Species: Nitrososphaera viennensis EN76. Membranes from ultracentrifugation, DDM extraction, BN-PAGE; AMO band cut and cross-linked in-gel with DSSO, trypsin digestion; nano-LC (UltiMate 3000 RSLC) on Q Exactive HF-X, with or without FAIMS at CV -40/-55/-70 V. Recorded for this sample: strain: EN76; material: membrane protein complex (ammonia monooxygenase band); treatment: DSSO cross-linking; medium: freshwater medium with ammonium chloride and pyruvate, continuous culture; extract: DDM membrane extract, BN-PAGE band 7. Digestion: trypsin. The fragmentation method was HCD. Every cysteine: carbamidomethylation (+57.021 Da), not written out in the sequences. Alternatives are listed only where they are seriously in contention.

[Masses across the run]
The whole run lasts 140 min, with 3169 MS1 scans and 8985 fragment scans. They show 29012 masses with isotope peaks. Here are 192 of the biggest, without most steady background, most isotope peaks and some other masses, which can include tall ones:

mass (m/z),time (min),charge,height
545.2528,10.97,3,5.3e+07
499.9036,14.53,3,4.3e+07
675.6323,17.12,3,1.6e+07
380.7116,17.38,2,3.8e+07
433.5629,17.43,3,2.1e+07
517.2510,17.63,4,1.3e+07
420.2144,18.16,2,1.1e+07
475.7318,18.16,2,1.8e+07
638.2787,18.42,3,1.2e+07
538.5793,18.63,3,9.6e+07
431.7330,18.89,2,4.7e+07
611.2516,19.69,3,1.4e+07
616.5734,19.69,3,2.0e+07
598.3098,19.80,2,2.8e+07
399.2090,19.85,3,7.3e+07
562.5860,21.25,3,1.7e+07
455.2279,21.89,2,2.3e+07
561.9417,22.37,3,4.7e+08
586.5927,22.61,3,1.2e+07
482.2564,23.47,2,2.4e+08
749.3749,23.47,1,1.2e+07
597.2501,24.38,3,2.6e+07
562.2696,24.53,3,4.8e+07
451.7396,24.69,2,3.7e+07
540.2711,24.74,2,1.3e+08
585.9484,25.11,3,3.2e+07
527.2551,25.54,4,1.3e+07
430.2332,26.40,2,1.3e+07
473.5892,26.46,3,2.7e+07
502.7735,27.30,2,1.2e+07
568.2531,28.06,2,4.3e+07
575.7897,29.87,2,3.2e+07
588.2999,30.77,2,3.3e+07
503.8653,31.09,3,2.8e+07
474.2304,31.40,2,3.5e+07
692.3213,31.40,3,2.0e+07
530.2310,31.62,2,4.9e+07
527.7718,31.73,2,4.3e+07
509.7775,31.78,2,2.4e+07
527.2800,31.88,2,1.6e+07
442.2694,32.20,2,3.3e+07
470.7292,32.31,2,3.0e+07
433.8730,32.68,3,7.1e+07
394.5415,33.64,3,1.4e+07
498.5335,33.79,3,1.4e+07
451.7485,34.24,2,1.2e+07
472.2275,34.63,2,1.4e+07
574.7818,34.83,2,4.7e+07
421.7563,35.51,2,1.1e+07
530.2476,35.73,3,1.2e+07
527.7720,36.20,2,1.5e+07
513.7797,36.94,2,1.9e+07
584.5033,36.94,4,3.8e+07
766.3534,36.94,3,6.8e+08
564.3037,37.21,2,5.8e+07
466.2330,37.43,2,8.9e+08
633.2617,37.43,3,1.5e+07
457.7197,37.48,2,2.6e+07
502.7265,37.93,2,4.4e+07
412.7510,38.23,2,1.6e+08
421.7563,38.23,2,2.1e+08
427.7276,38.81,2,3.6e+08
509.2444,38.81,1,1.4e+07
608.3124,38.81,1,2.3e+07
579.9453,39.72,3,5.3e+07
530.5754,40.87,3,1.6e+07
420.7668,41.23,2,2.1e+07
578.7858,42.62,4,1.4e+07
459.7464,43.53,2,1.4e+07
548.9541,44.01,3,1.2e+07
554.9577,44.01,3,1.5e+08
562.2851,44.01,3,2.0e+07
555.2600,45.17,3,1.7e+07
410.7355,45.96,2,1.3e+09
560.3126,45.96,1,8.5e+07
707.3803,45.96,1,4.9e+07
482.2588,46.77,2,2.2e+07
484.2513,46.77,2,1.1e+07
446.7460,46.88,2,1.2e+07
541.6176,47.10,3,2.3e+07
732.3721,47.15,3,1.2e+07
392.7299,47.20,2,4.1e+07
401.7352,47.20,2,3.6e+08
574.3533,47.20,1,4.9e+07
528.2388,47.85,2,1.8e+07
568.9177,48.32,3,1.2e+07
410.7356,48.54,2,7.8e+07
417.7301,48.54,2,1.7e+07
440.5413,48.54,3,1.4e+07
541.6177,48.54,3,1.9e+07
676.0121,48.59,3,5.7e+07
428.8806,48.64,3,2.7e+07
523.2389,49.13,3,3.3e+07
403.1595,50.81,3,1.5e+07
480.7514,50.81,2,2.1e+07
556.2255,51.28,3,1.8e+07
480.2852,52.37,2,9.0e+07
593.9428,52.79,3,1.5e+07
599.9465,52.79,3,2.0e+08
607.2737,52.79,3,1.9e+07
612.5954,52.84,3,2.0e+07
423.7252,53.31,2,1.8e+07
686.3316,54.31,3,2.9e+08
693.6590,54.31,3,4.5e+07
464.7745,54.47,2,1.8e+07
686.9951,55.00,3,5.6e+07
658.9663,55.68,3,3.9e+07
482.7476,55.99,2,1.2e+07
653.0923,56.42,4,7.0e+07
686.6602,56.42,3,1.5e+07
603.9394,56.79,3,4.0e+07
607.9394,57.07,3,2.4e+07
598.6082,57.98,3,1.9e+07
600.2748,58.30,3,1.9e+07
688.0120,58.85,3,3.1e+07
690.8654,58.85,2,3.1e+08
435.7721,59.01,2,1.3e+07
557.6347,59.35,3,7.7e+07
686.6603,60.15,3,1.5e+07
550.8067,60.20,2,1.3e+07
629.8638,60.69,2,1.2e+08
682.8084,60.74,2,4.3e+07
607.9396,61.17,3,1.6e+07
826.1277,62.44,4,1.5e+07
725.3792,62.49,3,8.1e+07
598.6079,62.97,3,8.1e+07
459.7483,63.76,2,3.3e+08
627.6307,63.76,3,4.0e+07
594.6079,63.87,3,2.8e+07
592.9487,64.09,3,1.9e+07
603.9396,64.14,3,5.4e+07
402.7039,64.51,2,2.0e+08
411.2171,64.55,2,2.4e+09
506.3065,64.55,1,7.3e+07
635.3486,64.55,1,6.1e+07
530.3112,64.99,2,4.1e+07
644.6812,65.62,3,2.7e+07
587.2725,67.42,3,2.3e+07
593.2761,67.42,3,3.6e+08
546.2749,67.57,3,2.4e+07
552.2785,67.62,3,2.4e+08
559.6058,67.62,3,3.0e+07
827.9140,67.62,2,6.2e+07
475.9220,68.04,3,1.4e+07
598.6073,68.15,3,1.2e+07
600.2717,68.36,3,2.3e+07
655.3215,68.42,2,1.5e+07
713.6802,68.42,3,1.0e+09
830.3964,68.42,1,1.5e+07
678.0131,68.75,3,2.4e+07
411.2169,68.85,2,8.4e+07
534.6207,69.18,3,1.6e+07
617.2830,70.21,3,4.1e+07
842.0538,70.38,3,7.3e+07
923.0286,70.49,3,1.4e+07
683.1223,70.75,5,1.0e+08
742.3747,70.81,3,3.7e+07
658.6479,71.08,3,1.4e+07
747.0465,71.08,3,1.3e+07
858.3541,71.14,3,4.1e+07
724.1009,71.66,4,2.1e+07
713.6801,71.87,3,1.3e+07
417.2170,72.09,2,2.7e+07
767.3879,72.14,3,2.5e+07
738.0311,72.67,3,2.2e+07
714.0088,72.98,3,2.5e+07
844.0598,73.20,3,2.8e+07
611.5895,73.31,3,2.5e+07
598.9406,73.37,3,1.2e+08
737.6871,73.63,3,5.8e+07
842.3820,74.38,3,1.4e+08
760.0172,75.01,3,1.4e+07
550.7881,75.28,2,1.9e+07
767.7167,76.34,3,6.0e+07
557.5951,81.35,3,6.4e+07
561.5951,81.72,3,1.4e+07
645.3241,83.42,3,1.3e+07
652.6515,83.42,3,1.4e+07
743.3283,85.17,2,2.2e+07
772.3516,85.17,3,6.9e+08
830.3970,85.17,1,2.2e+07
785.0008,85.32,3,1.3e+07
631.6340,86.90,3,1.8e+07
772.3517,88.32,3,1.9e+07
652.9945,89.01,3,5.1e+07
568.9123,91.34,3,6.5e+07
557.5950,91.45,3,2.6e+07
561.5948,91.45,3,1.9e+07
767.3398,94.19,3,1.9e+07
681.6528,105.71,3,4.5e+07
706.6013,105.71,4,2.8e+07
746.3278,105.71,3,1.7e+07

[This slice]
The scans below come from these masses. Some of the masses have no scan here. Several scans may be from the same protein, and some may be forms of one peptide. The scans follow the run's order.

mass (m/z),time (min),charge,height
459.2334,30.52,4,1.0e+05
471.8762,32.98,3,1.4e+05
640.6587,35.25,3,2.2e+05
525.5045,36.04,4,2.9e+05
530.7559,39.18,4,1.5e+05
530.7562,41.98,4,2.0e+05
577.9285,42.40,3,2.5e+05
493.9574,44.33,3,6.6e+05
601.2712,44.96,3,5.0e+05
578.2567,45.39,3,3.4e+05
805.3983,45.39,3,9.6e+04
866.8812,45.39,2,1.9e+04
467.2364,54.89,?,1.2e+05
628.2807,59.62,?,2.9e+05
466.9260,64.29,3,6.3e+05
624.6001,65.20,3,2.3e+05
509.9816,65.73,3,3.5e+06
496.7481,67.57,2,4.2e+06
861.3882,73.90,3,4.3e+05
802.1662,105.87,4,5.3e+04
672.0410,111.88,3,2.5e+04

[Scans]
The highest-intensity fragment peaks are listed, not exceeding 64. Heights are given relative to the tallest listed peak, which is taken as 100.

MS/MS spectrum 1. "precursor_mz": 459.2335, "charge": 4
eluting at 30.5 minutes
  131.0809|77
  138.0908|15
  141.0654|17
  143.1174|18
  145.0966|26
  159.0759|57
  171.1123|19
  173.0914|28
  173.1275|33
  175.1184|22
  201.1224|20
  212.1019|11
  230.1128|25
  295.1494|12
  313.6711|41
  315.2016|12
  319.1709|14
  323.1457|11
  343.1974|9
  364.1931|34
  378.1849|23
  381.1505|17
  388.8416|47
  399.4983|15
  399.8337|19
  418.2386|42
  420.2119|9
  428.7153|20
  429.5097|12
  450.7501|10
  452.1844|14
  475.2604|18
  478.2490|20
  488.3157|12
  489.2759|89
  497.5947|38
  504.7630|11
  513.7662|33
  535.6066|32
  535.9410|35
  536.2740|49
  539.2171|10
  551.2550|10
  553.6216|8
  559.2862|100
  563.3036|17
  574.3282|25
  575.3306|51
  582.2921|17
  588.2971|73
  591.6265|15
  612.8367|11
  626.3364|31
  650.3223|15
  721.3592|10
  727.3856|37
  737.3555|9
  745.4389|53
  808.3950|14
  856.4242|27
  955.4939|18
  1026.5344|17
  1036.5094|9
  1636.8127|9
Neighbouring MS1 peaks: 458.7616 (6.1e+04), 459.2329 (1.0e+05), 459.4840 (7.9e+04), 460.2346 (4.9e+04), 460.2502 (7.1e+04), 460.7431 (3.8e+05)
Ion assignments:
131.0809  a2
141.0654  b2-H2O
143.1174  int(VA-CO)
159.0759  b2
171.1123  int(VA)
175.1184  y1
212.1019  b3-H2O
230.1128  b3
313.6711  y6++
319.1709  y3
323.1457  int(AGGH)
364.1931  y7++
381.1505  int(GGHE)
418.2386  y4
428.7153  y8++
478.2490  y9++
489.2759  y5
497.5947  y14+++
504.7630  y10-H2O++
513.7662  y10++
535.6066  y16+++
535.9410  y16+++ 13C
536.2740  y16+++ 13C2
559.2862  y17+++
563.3036  y11++
588.2971  y18+++
612.8367  y12++
626.3364  y6
727.3856  y7
808.3950  b9
856.4242  y8
955.4939  y9
1026.5344  y10
Candidate: ASAGGHEVVAVETHAVSGR, 99%
Source protein: Putative calcium/cation antiporter family protein (NVIE_006650, A0A060HHT6)

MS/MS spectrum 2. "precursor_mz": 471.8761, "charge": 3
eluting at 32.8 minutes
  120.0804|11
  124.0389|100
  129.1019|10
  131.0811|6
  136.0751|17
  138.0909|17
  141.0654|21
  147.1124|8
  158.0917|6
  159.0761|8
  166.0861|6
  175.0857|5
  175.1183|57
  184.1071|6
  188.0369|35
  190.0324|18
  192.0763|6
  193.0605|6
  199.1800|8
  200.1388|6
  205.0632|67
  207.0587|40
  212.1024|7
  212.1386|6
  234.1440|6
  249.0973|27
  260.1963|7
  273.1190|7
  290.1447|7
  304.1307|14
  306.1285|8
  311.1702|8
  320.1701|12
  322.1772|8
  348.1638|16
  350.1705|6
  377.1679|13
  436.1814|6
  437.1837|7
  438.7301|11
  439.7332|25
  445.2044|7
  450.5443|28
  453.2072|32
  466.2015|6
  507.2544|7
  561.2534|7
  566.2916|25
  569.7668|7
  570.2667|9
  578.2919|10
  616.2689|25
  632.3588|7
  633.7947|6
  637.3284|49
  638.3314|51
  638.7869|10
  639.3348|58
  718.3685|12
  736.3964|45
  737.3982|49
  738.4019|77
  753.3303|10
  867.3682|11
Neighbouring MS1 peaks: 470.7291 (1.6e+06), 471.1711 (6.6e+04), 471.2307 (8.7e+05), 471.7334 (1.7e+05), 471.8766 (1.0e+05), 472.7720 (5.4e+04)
Ion assignments:
136.0751  Imm-Y
141.0654  b2-CH4SO
158.0917  y1-NH3
175.1183  y1
205.0632  b2
212.1024  b3-CH4SO
273.1190  y2-NH3
290.1447  y2
377.1679  y5++
436.1814  y3-NH3
450.5443  p-CH4SO+++
453.2072  y3
466.2015  p-NH3+++
561.2534  y9-NH3++
569.7668  y9++
570.2667  y9++ 13C
616.2689  y4
633.7947  y11++
753.3303  y5
867.3682  y6
Candidate: M[Oxidation]GASALNHYYDR, 99%
Source protein: Protoheme IX farnesyltransferase (ctaB-1, A0A060HMV6)

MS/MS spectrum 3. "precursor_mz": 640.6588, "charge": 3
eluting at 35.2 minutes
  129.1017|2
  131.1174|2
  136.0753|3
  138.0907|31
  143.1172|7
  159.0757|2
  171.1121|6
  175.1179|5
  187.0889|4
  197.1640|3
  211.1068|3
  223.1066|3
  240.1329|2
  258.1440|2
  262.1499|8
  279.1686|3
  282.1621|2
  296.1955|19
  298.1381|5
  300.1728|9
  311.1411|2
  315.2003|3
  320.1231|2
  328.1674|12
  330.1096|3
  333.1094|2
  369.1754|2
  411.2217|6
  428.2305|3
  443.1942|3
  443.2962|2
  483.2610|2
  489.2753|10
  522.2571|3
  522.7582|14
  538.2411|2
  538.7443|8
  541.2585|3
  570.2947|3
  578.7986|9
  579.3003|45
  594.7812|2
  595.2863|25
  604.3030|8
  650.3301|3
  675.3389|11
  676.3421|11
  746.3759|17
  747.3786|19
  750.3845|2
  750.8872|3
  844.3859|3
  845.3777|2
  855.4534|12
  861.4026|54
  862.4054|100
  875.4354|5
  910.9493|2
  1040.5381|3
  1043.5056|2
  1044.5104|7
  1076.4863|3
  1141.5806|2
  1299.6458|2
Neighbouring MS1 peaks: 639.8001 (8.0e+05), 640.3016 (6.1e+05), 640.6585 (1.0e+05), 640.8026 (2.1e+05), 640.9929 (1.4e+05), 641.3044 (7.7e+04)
Ion assignments:
129.1017  y1-H2O
136.0753  Imm-Y
143.1172  a2
171.1121  b2
240.1329  b3-H2O
258.1440  b3
315.2003  y3
428.2305  y8++
443.2962  y4
650.3301  y13++
750.3845  y15++
750.8872  y15++ 13C
855.4534  y8
875.4354  y17++
910.9493  y18++
1040.5381  y10
1141.5806  y11
1299.6458  y13
Candidate: VASYSLSATGQPAEDKPAK, 90%
Source protein: Uncharacterized protein (NVIE_000620, A0A060HFU0)

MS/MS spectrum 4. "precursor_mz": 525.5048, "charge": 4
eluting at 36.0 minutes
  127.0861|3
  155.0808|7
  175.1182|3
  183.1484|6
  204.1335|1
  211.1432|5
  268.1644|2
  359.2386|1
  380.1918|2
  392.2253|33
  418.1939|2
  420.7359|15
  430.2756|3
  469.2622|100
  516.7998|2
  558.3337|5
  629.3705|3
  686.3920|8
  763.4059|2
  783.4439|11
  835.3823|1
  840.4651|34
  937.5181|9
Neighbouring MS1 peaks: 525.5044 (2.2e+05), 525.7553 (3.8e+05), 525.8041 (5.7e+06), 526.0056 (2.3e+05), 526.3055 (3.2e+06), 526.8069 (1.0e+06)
Ion assignments:
204.1335  y2
418.1939  b7++
835.3823  b7
Candidate: HNIFHADPHPGNISVSGDGK, 60%; or something else, 40%
Source protein: ABC-1 domain-containing protein (NVIE_027970, A0A060HKN0), if the peptide is right

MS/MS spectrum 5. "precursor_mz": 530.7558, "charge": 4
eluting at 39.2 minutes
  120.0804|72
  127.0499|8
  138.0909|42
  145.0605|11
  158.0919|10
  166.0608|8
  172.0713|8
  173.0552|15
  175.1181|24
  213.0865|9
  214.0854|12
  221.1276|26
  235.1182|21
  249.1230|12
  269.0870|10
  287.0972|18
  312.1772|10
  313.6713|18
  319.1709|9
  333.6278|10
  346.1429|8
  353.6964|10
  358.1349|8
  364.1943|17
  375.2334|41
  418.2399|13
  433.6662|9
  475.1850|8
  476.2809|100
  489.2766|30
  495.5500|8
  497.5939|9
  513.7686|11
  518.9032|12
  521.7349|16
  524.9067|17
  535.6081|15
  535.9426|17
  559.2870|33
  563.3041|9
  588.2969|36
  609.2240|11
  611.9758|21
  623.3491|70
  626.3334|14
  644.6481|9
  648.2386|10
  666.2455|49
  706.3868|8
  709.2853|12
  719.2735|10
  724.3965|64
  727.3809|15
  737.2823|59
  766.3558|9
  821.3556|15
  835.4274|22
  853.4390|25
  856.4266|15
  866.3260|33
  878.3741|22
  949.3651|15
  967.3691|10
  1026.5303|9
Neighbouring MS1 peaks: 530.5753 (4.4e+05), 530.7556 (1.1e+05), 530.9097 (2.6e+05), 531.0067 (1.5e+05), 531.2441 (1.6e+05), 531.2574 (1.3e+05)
Against scan 1, this peptide measures about 286.09 Da heavier. Recurring here: that scan's y8, y10, y10++, y11++, y14+++, y16+++, y17+++ and y18+++.
Ion assignments:
145.0605  a2
158.0919  y1-NH3
173.0552  b2
175.1181  y1
269.0870  b3-H2O
287.0972  b3
313.6713  y6++
319.1709  y3
358.1349  b4
364.1943  y7++
418.2399  y4
489.2766  y5
497.5939  y14+++
513.7686  y10++
535.6081  y16+++
535.9426  y16+++ 13C
559.2870  y17+++
563.3041  y11++
588.2969  y18+++
611.9758  y19+++
626.3334  y6
727.3809  y7
856.4266  y8
1026.5303  y10
Candidate: N[Deamidated]GNASAGGHEVVAVETHAVSGR, 90%; or NGN[Deamidated]ASAGGHEVVAVETHAVSGR, 10%
Source protein: Putative calcium/cation antiporter family protein (NVIE_006650, A0A060HHT6)

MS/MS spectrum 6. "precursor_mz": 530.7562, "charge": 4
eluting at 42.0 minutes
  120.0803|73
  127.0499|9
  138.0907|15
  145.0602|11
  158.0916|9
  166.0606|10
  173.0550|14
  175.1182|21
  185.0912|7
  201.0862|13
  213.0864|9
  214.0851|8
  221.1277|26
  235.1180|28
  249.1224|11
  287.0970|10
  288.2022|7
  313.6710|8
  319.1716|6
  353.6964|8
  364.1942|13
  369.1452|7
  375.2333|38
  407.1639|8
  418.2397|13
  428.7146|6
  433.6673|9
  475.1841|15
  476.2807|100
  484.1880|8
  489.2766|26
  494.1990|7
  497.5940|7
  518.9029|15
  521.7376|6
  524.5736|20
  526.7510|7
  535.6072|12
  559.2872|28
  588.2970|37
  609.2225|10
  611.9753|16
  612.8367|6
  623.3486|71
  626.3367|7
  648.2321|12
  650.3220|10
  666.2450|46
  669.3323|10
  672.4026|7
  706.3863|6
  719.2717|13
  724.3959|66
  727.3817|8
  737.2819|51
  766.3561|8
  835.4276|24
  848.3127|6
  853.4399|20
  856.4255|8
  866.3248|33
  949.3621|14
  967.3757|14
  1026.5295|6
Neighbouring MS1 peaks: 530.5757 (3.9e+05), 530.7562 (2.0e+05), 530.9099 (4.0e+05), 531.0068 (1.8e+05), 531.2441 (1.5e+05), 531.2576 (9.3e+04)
Same precursor as scan 5, but 3 min later. Recurring here: that scan's y7++, y8, y10, y14+++, y16+++, y17+++, y18+++ and y19+++.
Ion assignments:
145.0602  a2
158.0916  y1-NH3
173.0550  b2
175.1182  y1
287.0970  b3
313.6710  y6++
319.1716  y3
364.1942  y7++
418.2397  y4
428.7146  y8++
489.2766  y5
497.5940  y14+++
535.6072  y16+++
559.2872  y17+++
588.2970  y18+++
611.9753  y19+++
612.8367  y12++
626.3367  y6
727.3817  y7
856.4255  y8
1026.5295  y10
Candidate: N[Deamidated]GNASAGGHEVVAVETHAVSGR, 90%
Source protein: Putative calcium/cation antiporter family protein (NVIE_006650, A0A060HHT6)

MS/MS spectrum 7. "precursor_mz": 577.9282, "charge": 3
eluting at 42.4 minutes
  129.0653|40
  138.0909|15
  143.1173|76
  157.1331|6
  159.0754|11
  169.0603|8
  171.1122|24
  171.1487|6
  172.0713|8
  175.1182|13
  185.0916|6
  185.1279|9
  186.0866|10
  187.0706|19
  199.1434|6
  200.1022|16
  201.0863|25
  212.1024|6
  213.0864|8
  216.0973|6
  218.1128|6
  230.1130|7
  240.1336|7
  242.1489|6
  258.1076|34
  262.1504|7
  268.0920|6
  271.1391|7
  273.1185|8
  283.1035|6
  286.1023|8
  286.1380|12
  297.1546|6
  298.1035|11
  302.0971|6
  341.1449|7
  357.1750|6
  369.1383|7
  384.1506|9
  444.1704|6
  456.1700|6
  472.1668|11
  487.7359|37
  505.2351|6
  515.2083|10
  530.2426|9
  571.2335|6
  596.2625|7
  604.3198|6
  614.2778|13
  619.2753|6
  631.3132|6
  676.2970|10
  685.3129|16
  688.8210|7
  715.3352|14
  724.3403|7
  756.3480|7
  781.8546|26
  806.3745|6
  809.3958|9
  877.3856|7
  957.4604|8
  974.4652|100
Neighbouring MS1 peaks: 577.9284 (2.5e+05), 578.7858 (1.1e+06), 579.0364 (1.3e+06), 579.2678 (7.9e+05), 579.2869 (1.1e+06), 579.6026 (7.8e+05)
Ion assignments:
129.0653  b2
200.1022  y2-H2O
201.0863  y2-NH3
218.1128  y2
230.1130  a3
242.1489  int(AVA)
258.1076  b3
271.1391  int(AAQ)
273.1185  int(TNG)
444.1704  b5
515.2083  b6
596.2625  b7-H2O
614.2778  b7
685.3129  b8
756.3480  b9
Candidate: GAEGEAVAAQTGAETNGQA, 99%
Source protein: Small ribosomal subunit protein uS3 (rps3p, A0A060HGH8)
Probable second peptide in the scan: AVDADTSVPASDKWDR/3 at m/z 578.27, with b2 171.1122, y1 175.1182, b3 286.1380, b4 357.1750, y4 604.3198, y6 806.3745, y8 974.4652

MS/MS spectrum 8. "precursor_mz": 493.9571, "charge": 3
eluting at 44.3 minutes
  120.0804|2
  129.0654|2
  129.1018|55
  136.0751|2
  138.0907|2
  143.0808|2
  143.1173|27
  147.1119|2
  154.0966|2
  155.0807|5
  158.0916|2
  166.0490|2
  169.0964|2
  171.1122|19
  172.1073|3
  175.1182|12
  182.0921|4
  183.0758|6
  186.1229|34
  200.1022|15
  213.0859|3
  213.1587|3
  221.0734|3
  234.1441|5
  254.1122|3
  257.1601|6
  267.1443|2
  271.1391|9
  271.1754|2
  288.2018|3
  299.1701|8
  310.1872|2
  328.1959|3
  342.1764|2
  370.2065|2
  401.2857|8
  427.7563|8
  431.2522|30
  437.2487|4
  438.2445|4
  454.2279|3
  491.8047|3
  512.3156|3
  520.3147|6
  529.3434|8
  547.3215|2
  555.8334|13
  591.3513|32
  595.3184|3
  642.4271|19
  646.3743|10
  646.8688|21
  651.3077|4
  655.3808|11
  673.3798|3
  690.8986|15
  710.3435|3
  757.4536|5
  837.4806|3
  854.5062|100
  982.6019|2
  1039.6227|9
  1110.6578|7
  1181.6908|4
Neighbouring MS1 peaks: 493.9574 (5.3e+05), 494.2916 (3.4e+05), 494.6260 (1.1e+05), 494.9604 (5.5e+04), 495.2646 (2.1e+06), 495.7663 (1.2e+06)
Ion assignments:
129.0654  int(AG)
143.0808  int(AA)
143.1173  a2
158.0916  y1-NH3
171.1122  b2
172.1073  int(AQ-CO)
175.1182  y1
186.1229  int(GK)
200.1022  int(AQ)
213.0859  int(PD)
257.1601  int(AGK)
271.1391  int(AQA)
271.1754  a3
288.2018  y2
299.1701  b3
328.1959  int(AAGK)
342.1764  int(AQAA)
370.2065  b4
401.2857  y3
427.7563  y7++
454.2279  int(PDLQ)
491.8047  y8++
512.3156  y4-NH3
520.3147  y9++
529.3434  y4
547.3215  y10-NH3++
555.8334  y10++
591.3513  y11++
642.4271  y5
646.3743  y12-H2O++
646.8688  y12-NH3++
655.3808  y12++
690.8986  y13++
757.4536  y6
837.4806  y7-NH3
854.5062  y7
982.6019  y8
1039.6227  y9
1110.6578  y10
1181.6908  y11
Candidate: VAQAAGKPDLQILR, 99%
Source protein: ABC uptake transporter, substrate-binding protein (mntA, A0A060HRB6)

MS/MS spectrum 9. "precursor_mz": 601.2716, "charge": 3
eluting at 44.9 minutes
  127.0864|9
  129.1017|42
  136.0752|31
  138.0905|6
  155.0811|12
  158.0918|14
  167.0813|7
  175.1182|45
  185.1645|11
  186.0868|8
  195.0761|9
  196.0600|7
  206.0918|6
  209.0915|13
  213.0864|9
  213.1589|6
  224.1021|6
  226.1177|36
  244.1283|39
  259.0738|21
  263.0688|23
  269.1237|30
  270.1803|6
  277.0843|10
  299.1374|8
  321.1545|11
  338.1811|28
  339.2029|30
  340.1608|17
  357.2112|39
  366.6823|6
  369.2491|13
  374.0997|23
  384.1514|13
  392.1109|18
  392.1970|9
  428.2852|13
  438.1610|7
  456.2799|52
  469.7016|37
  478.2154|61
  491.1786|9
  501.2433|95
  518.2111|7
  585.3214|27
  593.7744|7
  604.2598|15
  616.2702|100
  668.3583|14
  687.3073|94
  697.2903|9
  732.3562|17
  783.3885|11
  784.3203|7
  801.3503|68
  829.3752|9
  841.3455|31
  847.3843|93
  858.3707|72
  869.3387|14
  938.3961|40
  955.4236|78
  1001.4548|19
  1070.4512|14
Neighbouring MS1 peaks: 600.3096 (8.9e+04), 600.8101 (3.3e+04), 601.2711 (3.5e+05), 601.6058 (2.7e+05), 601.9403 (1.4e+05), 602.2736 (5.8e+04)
Ion assignments:
127.0864  int(PG-CO)
136.0752  Imm-Y
155.0811  int(PG)
158.0918  y1-NH3
175.1182  y1
185.1645  int(LV-CO)
186.0868  int(NA)
213.0864  int(DP)
213.1589  int(LV)
226.1177  b2-H2O
244.1283  b2
259.0738  int(EM[Oxidation]-H2O)
263.0688  int(M[Oxidation]D)
269.1237  int(PGN)
277.0843  int(EM[Oxidation])
321.1545  y2-NH3
338.1811  y2
339.2029  b3-H2O
340.1608  int(PGNA)
357.2112  b3
366.6823  b6++
374.0997  int(EM[Oxidation]D-H2O)
384.1514  int(DPGN)
392.1109  int(EM[Oxidation]D)
428.2852  a4
456.2799  b4
469.7016  y8-NH3++
478.2154  y8++
491.1786  int(VEM[Oxidation]D)
501.2433  y3
585.3214  b5
593.7744  b11++
616.2702  y4
668.3583  b6-CH4SO
687.3073  y5
732.3562  b6
783.3885  b7-CH4SO
784.3203  y6-NH3
801.3503  y6
829.3752  b7-H2O
841.3455  y7-NH3
847.3843  b7
858.3707  y7
938.3961  y8-NH3
955.4236  y8
1001.4548  b9
1070.4512  y9
Candidate: DKLVEM[Oxidation]DPGNADYYR, 98%
Source protein: ABC uptake transporter, substrate-binding protein (mntA, A0A060HRB6)

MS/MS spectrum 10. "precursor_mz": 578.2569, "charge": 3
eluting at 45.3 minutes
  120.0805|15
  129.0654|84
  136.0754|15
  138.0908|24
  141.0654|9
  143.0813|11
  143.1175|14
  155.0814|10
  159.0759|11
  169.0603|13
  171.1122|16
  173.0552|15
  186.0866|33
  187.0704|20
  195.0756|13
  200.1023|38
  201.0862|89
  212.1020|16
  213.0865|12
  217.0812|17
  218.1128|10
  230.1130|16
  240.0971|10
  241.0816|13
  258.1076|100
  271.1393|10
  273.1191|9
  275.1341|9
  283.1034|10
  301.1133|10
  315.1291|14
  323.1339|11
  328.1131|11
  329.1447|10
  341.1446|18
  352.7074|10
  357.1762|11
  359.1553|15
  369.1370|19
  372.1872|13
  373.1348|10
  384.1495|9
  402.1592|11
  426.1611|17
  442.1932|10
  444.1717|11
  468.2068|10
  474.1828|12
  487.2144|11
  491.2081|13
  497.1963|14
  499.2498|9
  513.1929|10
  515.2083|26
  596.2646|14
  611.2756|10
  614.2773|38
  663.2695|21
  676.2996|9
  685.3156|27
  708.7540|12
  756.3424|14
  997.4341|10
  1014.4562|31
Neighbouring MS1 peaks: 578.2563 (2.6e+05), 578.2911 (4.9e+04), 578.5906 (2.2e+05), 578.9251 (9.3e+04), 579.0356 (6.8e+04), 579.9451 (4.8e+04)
Compared with scan 7, the neutral mass is about 0.99 Da heavier. Recurring here: that scan's b2, b3, b5, b6, b7, b8 and y2.
Ion assignments:
129.0654  b2
141.0654  int(TG-H2O)
143.0813  int(AA)
143.1175  int(AV-CO)
159.0759  int(TG)
169.0603  int(EG-H2O)
171.1122  int(AV)
173.0552  int(N[Deamidated]G)
186.0866  int(GQ)
187.0704  int(EG)
200.1023  y2-H2O
201.0862  y2-NH3
217.0812  int(TN[Deamidated])
218.1128  y2
230.1130  a3
240.0971  b3-H2O
258.1076  b3
271.1393  int(AAQ)
275.1341  y3
301.1133  int(N[Deamidated]GQ)
315.1291  b4
357.1762  int(GEAV)
359.1553  int(TGAE)
372.1872  int(AAQT)
373.1348  y4-NH3
402.1592  int(TN[Deamidated]GQ)
426.1611  b5-H2O
444.1717  b5
474.1828  y5-NH3
487.2144  a6
491.2081  y5
497.1963  b6-H2O
515.2083  b6
596.2646  b7-H2O
614.2773  b7
685.3156  b8
Candidate: GAEGEAVAAQTGAETN[Deamidated]GQA, 95%
Source protein: Small ribosomal subunit protein uS3 (rps3p, A0A060HGH8)

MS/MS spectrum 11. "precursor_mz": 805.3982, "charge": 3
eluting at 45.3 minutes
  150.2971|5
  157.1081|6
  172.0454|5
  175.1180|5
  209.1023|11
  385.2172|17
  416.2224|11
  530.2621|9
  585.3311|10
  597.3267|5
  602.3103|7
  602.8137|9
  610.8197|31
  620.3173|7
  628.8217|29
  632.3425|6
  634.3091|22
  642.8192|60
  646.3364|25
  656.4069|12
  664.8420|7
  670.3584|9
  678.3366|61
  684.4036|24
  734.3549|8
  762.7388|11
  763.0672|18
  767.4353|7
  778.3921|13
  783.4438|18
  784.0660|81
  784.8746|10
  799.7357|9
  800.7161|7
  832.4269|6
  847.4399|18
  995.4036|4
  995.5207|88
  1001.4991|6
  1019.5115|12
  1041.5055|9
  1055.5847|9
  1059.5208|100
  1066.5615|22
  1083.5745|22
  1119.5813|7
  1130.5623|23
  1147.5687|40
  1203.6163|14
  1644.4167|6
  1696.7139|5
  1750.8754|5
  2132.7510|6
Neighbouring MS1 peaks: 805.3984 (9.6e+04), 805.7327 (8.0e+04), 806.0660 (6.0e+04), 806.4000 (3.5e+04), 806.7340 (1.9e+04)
Ion assignments:
157.1081  y1-H2O
175.1180  y1
209.1023  int(HA)
385.2172  b3
416.2224  b7++
530.2621  y9++
585.3311  b5
602.3103  y11-CH4SO++
602.8137  y11-CH4SO++ 13C
634.3091  y11++
642.8192  b11++
656.4069  a6
670.3584  y6-CH4SO
678.3366  b12++
684.4036  b6
734.3549  y6
767.4353  b7-CH4SO
783.4438  y7-CH4SO
784.0660  p-CH4SO+++
847.4399  y7
995.5207  y9-CH4SO
1001.4991  b9-H2O
1019.5115  b9
1041.5055  y9-H2O
1059.5208  y9
1066.5615  y10-CH4SO
1083.5745  b10-CH4SO
1119.5813  a10
1130.5623  y10
1147.5687  b10
1203.6163  y11-CH4SO
Candidate: RIDTVVM[Oxidation]STQHAPDIGM[Oxidation]NQLR, 99%
Source protein: Methionine adenosyltransferase (metK, A0A060HM19)

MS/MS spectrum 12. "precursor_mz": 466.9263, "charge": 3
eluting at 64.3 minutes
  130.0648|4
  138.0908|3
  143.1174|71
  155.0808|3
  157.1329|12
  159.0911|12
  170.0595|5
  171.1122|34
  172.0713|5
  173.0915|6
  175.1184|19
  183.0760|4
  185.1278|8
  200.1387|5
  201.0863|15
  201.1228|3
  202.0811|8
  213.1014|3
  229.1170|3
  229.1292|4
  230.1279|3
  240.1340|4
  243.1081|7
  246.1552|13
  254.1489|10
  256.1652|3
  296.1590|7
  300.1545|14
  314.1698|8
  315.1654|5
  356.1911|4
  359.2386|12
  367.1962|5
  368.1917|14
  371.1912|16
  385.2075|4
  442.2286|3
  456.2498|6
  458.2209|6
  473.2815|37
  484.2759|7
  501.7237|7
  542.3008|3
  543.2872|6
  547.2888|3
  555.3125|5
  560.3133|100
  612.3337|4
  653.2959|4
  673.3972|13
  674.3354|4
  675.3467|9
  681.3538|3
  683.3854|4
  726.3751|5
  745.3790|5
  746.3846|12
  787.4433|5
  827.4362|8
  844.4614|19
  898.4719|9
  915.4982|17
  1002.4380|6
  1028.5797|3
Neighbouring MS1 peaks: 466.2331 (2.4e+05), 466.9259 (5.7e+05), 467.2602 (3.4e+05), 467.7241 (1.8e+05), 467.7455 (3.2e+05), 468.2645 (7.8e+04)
Ion assignments:
143.1174  a2
157.1329  int(AL-CO)
171.1122  b2
172.0713  int(GN)
173.0915  int(EA-CO)
175.1184  y1
183.0760  int(EA-H2O)
185.1278  int(AL)
201.0863  int(EA)
201.1228  int(IS)
202.0811  int(SN)
229.1170  int(VE)
229.1292  y2-NH3
243.1081  int(AGN)
246.1552  y2
256.1652  int(ALA)
296.1590  int(EAL-H2O)
300.1545  b3
314.1698  int(EAL)
315.1654  int(NIS)
356.1911  int(LAGN)
359.2386  y3
371.1912  b4
385.2075  int(EALA)
473.2815  y4
484.2759  b5
542.3008  y5-H2O
543.2872  y5-NH3
555.3125  b6
560.3133  y5
612.3337  b7
673.3972  y6
726.3751  b8
787.4433  y7
827.4362  y8-NH3
844.4614  y8
898.4719  y9-NH3
915.4982  y9
1028.5797  y10
Candidate: AVEALAGNISNLAR, 99%
Source protein: Uncharacterized protein (NVIE_000850, A0A060HF76)

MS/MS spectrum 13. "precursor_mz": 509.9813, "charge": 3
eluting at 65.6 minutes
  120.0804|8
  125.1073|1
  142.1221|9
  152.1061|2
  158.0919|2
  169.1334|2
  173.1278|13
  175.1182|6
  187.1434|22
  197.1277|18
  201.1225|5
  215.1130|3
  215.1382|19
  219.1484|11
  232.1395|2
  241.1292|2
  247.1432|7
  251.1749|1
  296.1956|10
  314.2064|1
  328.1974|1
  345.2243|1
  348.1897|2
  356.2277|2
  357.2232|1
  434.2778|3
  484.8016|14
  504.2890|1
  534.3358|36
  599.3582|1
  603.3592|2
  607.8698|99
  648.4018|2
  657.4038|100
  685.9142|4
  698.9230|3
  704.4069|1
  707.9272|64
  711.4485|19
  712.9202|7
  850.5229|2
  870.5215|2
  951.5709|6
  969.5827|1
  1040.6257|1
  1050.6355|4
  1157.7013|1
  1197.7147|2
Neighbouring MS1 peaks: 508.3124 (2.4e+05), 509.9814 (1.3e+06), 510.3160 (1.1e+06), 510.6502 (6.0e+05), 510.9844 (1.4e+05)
Ion assignments:
120.0804  Imm-F
158.0919  y1-NH3
173.1278  int(TV-CO)
175.1182  y1
187.1434  a2
197.1277  b2-H2O
201.1225  int(TV)
215.1130  y2-NH3
215.1382  b2
219.1484  int(VF-CO)
232.1395  y2
247.1432  int(VF)
296.1956  b3-H2O
314.2064  b3
328.1974  y3-NH3
345.2243  y3
348.1897  int(TVF)
356.2277  y7++
357.2232  int(VTR)
434.2778  y8++
484.8016  y9++
504.2890  int(FVTR)
534.3358  y10++
599.3582  y11-NH3++
607.8698  y11++
648.4018  y12-H2O++
657.4038  y12++
698.9230  y13-H2O++
707.9272  y13++
711.4485  y7
850.5229  y8-NH3
951.5709  y9-NH3
1050.6355  y10-NH3
1197.7147  y11-NH3
Candidate: ITVFVTRPGLVIGR, 99%
Source protein: Small ribosomal subunit protein uS3 (rps3p, A0A060HGH8)

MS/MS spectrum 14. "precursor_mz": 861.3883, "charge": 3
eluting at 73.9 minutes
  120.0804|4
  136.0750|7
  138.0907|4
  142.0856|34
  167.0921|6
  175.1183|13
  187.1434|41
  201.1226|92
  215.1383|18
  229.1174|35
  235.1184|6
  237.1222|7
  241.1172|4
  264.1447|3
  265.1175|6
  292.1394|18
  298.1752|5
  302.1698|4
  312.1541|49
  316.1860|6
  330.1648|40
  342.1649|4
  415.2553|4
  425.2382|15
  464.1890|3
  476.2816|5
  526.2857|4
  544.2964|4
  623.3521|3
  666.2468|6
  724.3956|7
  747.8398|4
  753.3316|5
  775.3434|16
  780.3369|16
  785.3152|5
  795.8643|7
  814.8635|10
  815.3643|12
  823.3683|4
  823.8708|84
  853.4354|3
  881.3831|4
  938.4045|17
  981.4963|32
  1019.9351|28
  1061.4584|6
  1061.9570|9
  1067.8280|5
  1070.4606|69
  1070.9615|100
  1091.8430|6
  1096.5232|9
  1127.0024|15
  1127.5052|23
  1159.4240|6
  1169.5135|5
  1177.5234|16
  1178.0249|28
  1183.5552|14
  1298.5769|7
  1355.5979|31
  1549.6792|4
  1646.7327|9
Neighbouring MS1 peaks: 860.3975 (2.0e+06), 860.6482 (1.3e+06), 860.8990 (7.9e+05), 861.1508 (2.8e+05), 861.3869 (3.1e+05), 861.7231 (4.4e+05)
Ion assignments: no assignments
Candidate: none found

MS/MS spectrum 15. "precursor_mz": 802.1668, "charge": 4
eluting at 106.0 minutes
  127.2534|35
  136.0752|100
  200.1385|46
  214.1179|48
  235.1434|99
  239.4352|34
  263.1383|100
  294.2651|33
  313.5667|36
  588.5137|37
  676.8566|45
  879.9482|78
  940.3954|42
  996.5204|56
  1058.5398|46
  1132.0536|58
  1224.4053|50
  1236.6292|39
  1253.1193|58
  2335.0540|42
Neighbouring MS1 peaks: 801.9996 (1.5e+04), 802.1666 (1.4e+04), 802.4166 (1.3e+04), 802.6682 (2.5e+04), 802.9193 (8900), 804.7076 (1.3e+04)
Ion assignments:
136.0752  Imm-Y
235.1434  a2
263.1383  b2
879.9482  y14++
996.5204  y8
Candidate: VYLVNILEFDQINNFHLHGNLFNLYR, 60%; or something else, 40%
Source protein: Copper-containing nitrite reductase (NVIE_000600, A0A060HF44), if the peptide is right

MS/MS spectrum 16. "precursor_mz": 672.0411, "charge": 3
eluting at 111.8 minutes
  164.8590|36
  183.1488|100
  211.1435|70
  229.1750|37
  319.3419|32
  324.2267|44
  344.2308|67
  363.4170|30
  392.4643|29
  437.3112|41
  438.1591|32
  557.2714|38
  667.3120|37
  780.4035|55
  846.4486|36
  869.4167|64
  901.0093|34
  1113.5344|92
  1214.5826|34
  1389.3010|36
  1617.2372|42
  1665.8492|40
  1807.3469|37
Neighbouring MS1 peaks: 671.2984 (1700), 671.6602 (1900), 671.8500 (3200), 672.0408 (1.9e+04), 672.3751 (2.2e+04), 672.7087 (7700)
Ion assignments:
183.1488  a2
211.1435  b2
324.2267  b3
437.3112  b4
557.2714  y9++
667.3120  y11-H2O++
780.4035  y13-H2O++
869.4167  y7
1113.5344  y9
1214.5826  y10
Candidate: LPLILIHTPFGLDFFDR, 90%
Source protein: Putative peptidase M50 (NVIE_006490, A0A060HH13)

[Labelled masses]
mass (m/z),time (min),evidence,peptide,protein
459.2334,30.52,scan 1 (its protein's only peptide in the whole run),ASAGGHEVVAVETHAVSGR,Putative calcium/cation antiporter family protein (A0A060HHT6) (rests on one peptide)
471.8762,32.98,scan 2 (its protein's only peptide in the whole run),M[Oxidation]GASALNHYYDR,ctaB-1 (rests on one peptide)
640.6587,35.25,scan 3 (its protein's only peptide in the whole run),VASYSLSATGQPAEDKPAK,Uncharacterized protein (A0A060HFU0) (rests on one peptide)
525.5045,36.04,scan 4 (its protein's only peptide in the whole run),HNIFHADPHPGNISVSGDGK (uncertain),"ABC-1 domain-containing protein (A0A060HKN0), if the peptide is right (rests on one peptide)"
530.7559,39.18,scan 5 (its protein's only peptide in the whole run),N[Deamidated]GNASAGGHEVVAVETHAVSGR (site uncertain),Putative calcium/cation antiporter family protein (A0A060HHT6) (rests on one peptide)
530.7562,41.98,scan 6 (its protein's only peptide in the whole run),N[Deamidated]GNASAGGHEVVAVETHAVSGR,Putative calcium/cation antiporter family protein (A0A060HHT6) (rests on one peptide)
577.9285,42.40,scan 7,GAEGEAVAAQTGAETNGQA,rps3p
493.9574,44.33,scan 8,VAQAAGKPDLQILR,mntA
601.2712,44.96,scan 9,DKLVEM[Oxidation]DPGNADYYR,mntA
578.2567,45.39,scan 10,GAEGEAVAAQTGAETN[Deamidated]GQA,rps3p
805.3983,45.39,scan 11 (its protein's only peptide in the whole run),RIDTVVM[Oxidation]STQHAPDIGM[Oxidation]NQLR,metK (rests on one peptide)
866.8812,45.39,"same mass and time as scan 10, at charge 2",GAEGEAVAAQTGAETN[Deamidated]GQA,rps3p
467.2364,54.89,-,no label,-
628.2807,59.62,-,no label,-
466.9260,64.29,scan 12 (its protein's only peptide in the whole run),AVEALAGNISNLAR,Uncharacterized protein (A0A060HF76) (rests on one peptide)
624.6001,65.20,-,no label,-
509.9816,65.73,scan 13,ITVFVTRPGLVIGR,rps3p
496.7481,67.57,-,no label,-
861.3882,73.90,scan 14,no label,-
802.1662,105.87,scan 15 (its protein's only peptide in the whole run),VYLVNILEFDQINNFHLHGNLFNLYR (uncertain),"Copper-containing nitrite reductase (A0A060HF44), if the peptide is right (rests on one peptide)"
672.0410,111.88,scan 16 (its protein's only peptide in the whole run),LPLILIHTPFGLDFFDR,Putative peptidase M50 (A0A060HH13) (rests on one peptide)

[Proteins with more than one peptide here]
- Scans 1, 5 and 6: 2 peptides of Putative calcium/cation antiporter family protein (NVIE_006650, A0A060HHT6). These scans cover residues 163-184 of its 347 residues.
- Scans 7, 10 and 13: 2 peptides of Small ribosomal subunit protein uS3 (rps3p, A0A060HGH8). These scans cover residues 44-57 and 214-232 of its 232 residues.
- Scans 8 and 9: 2 peptides of ABC uptake transporter, substrate-binding protein (mntA, A0A060HRB6). These scans cover residues 111-124 and 168-182 of its 340 residues.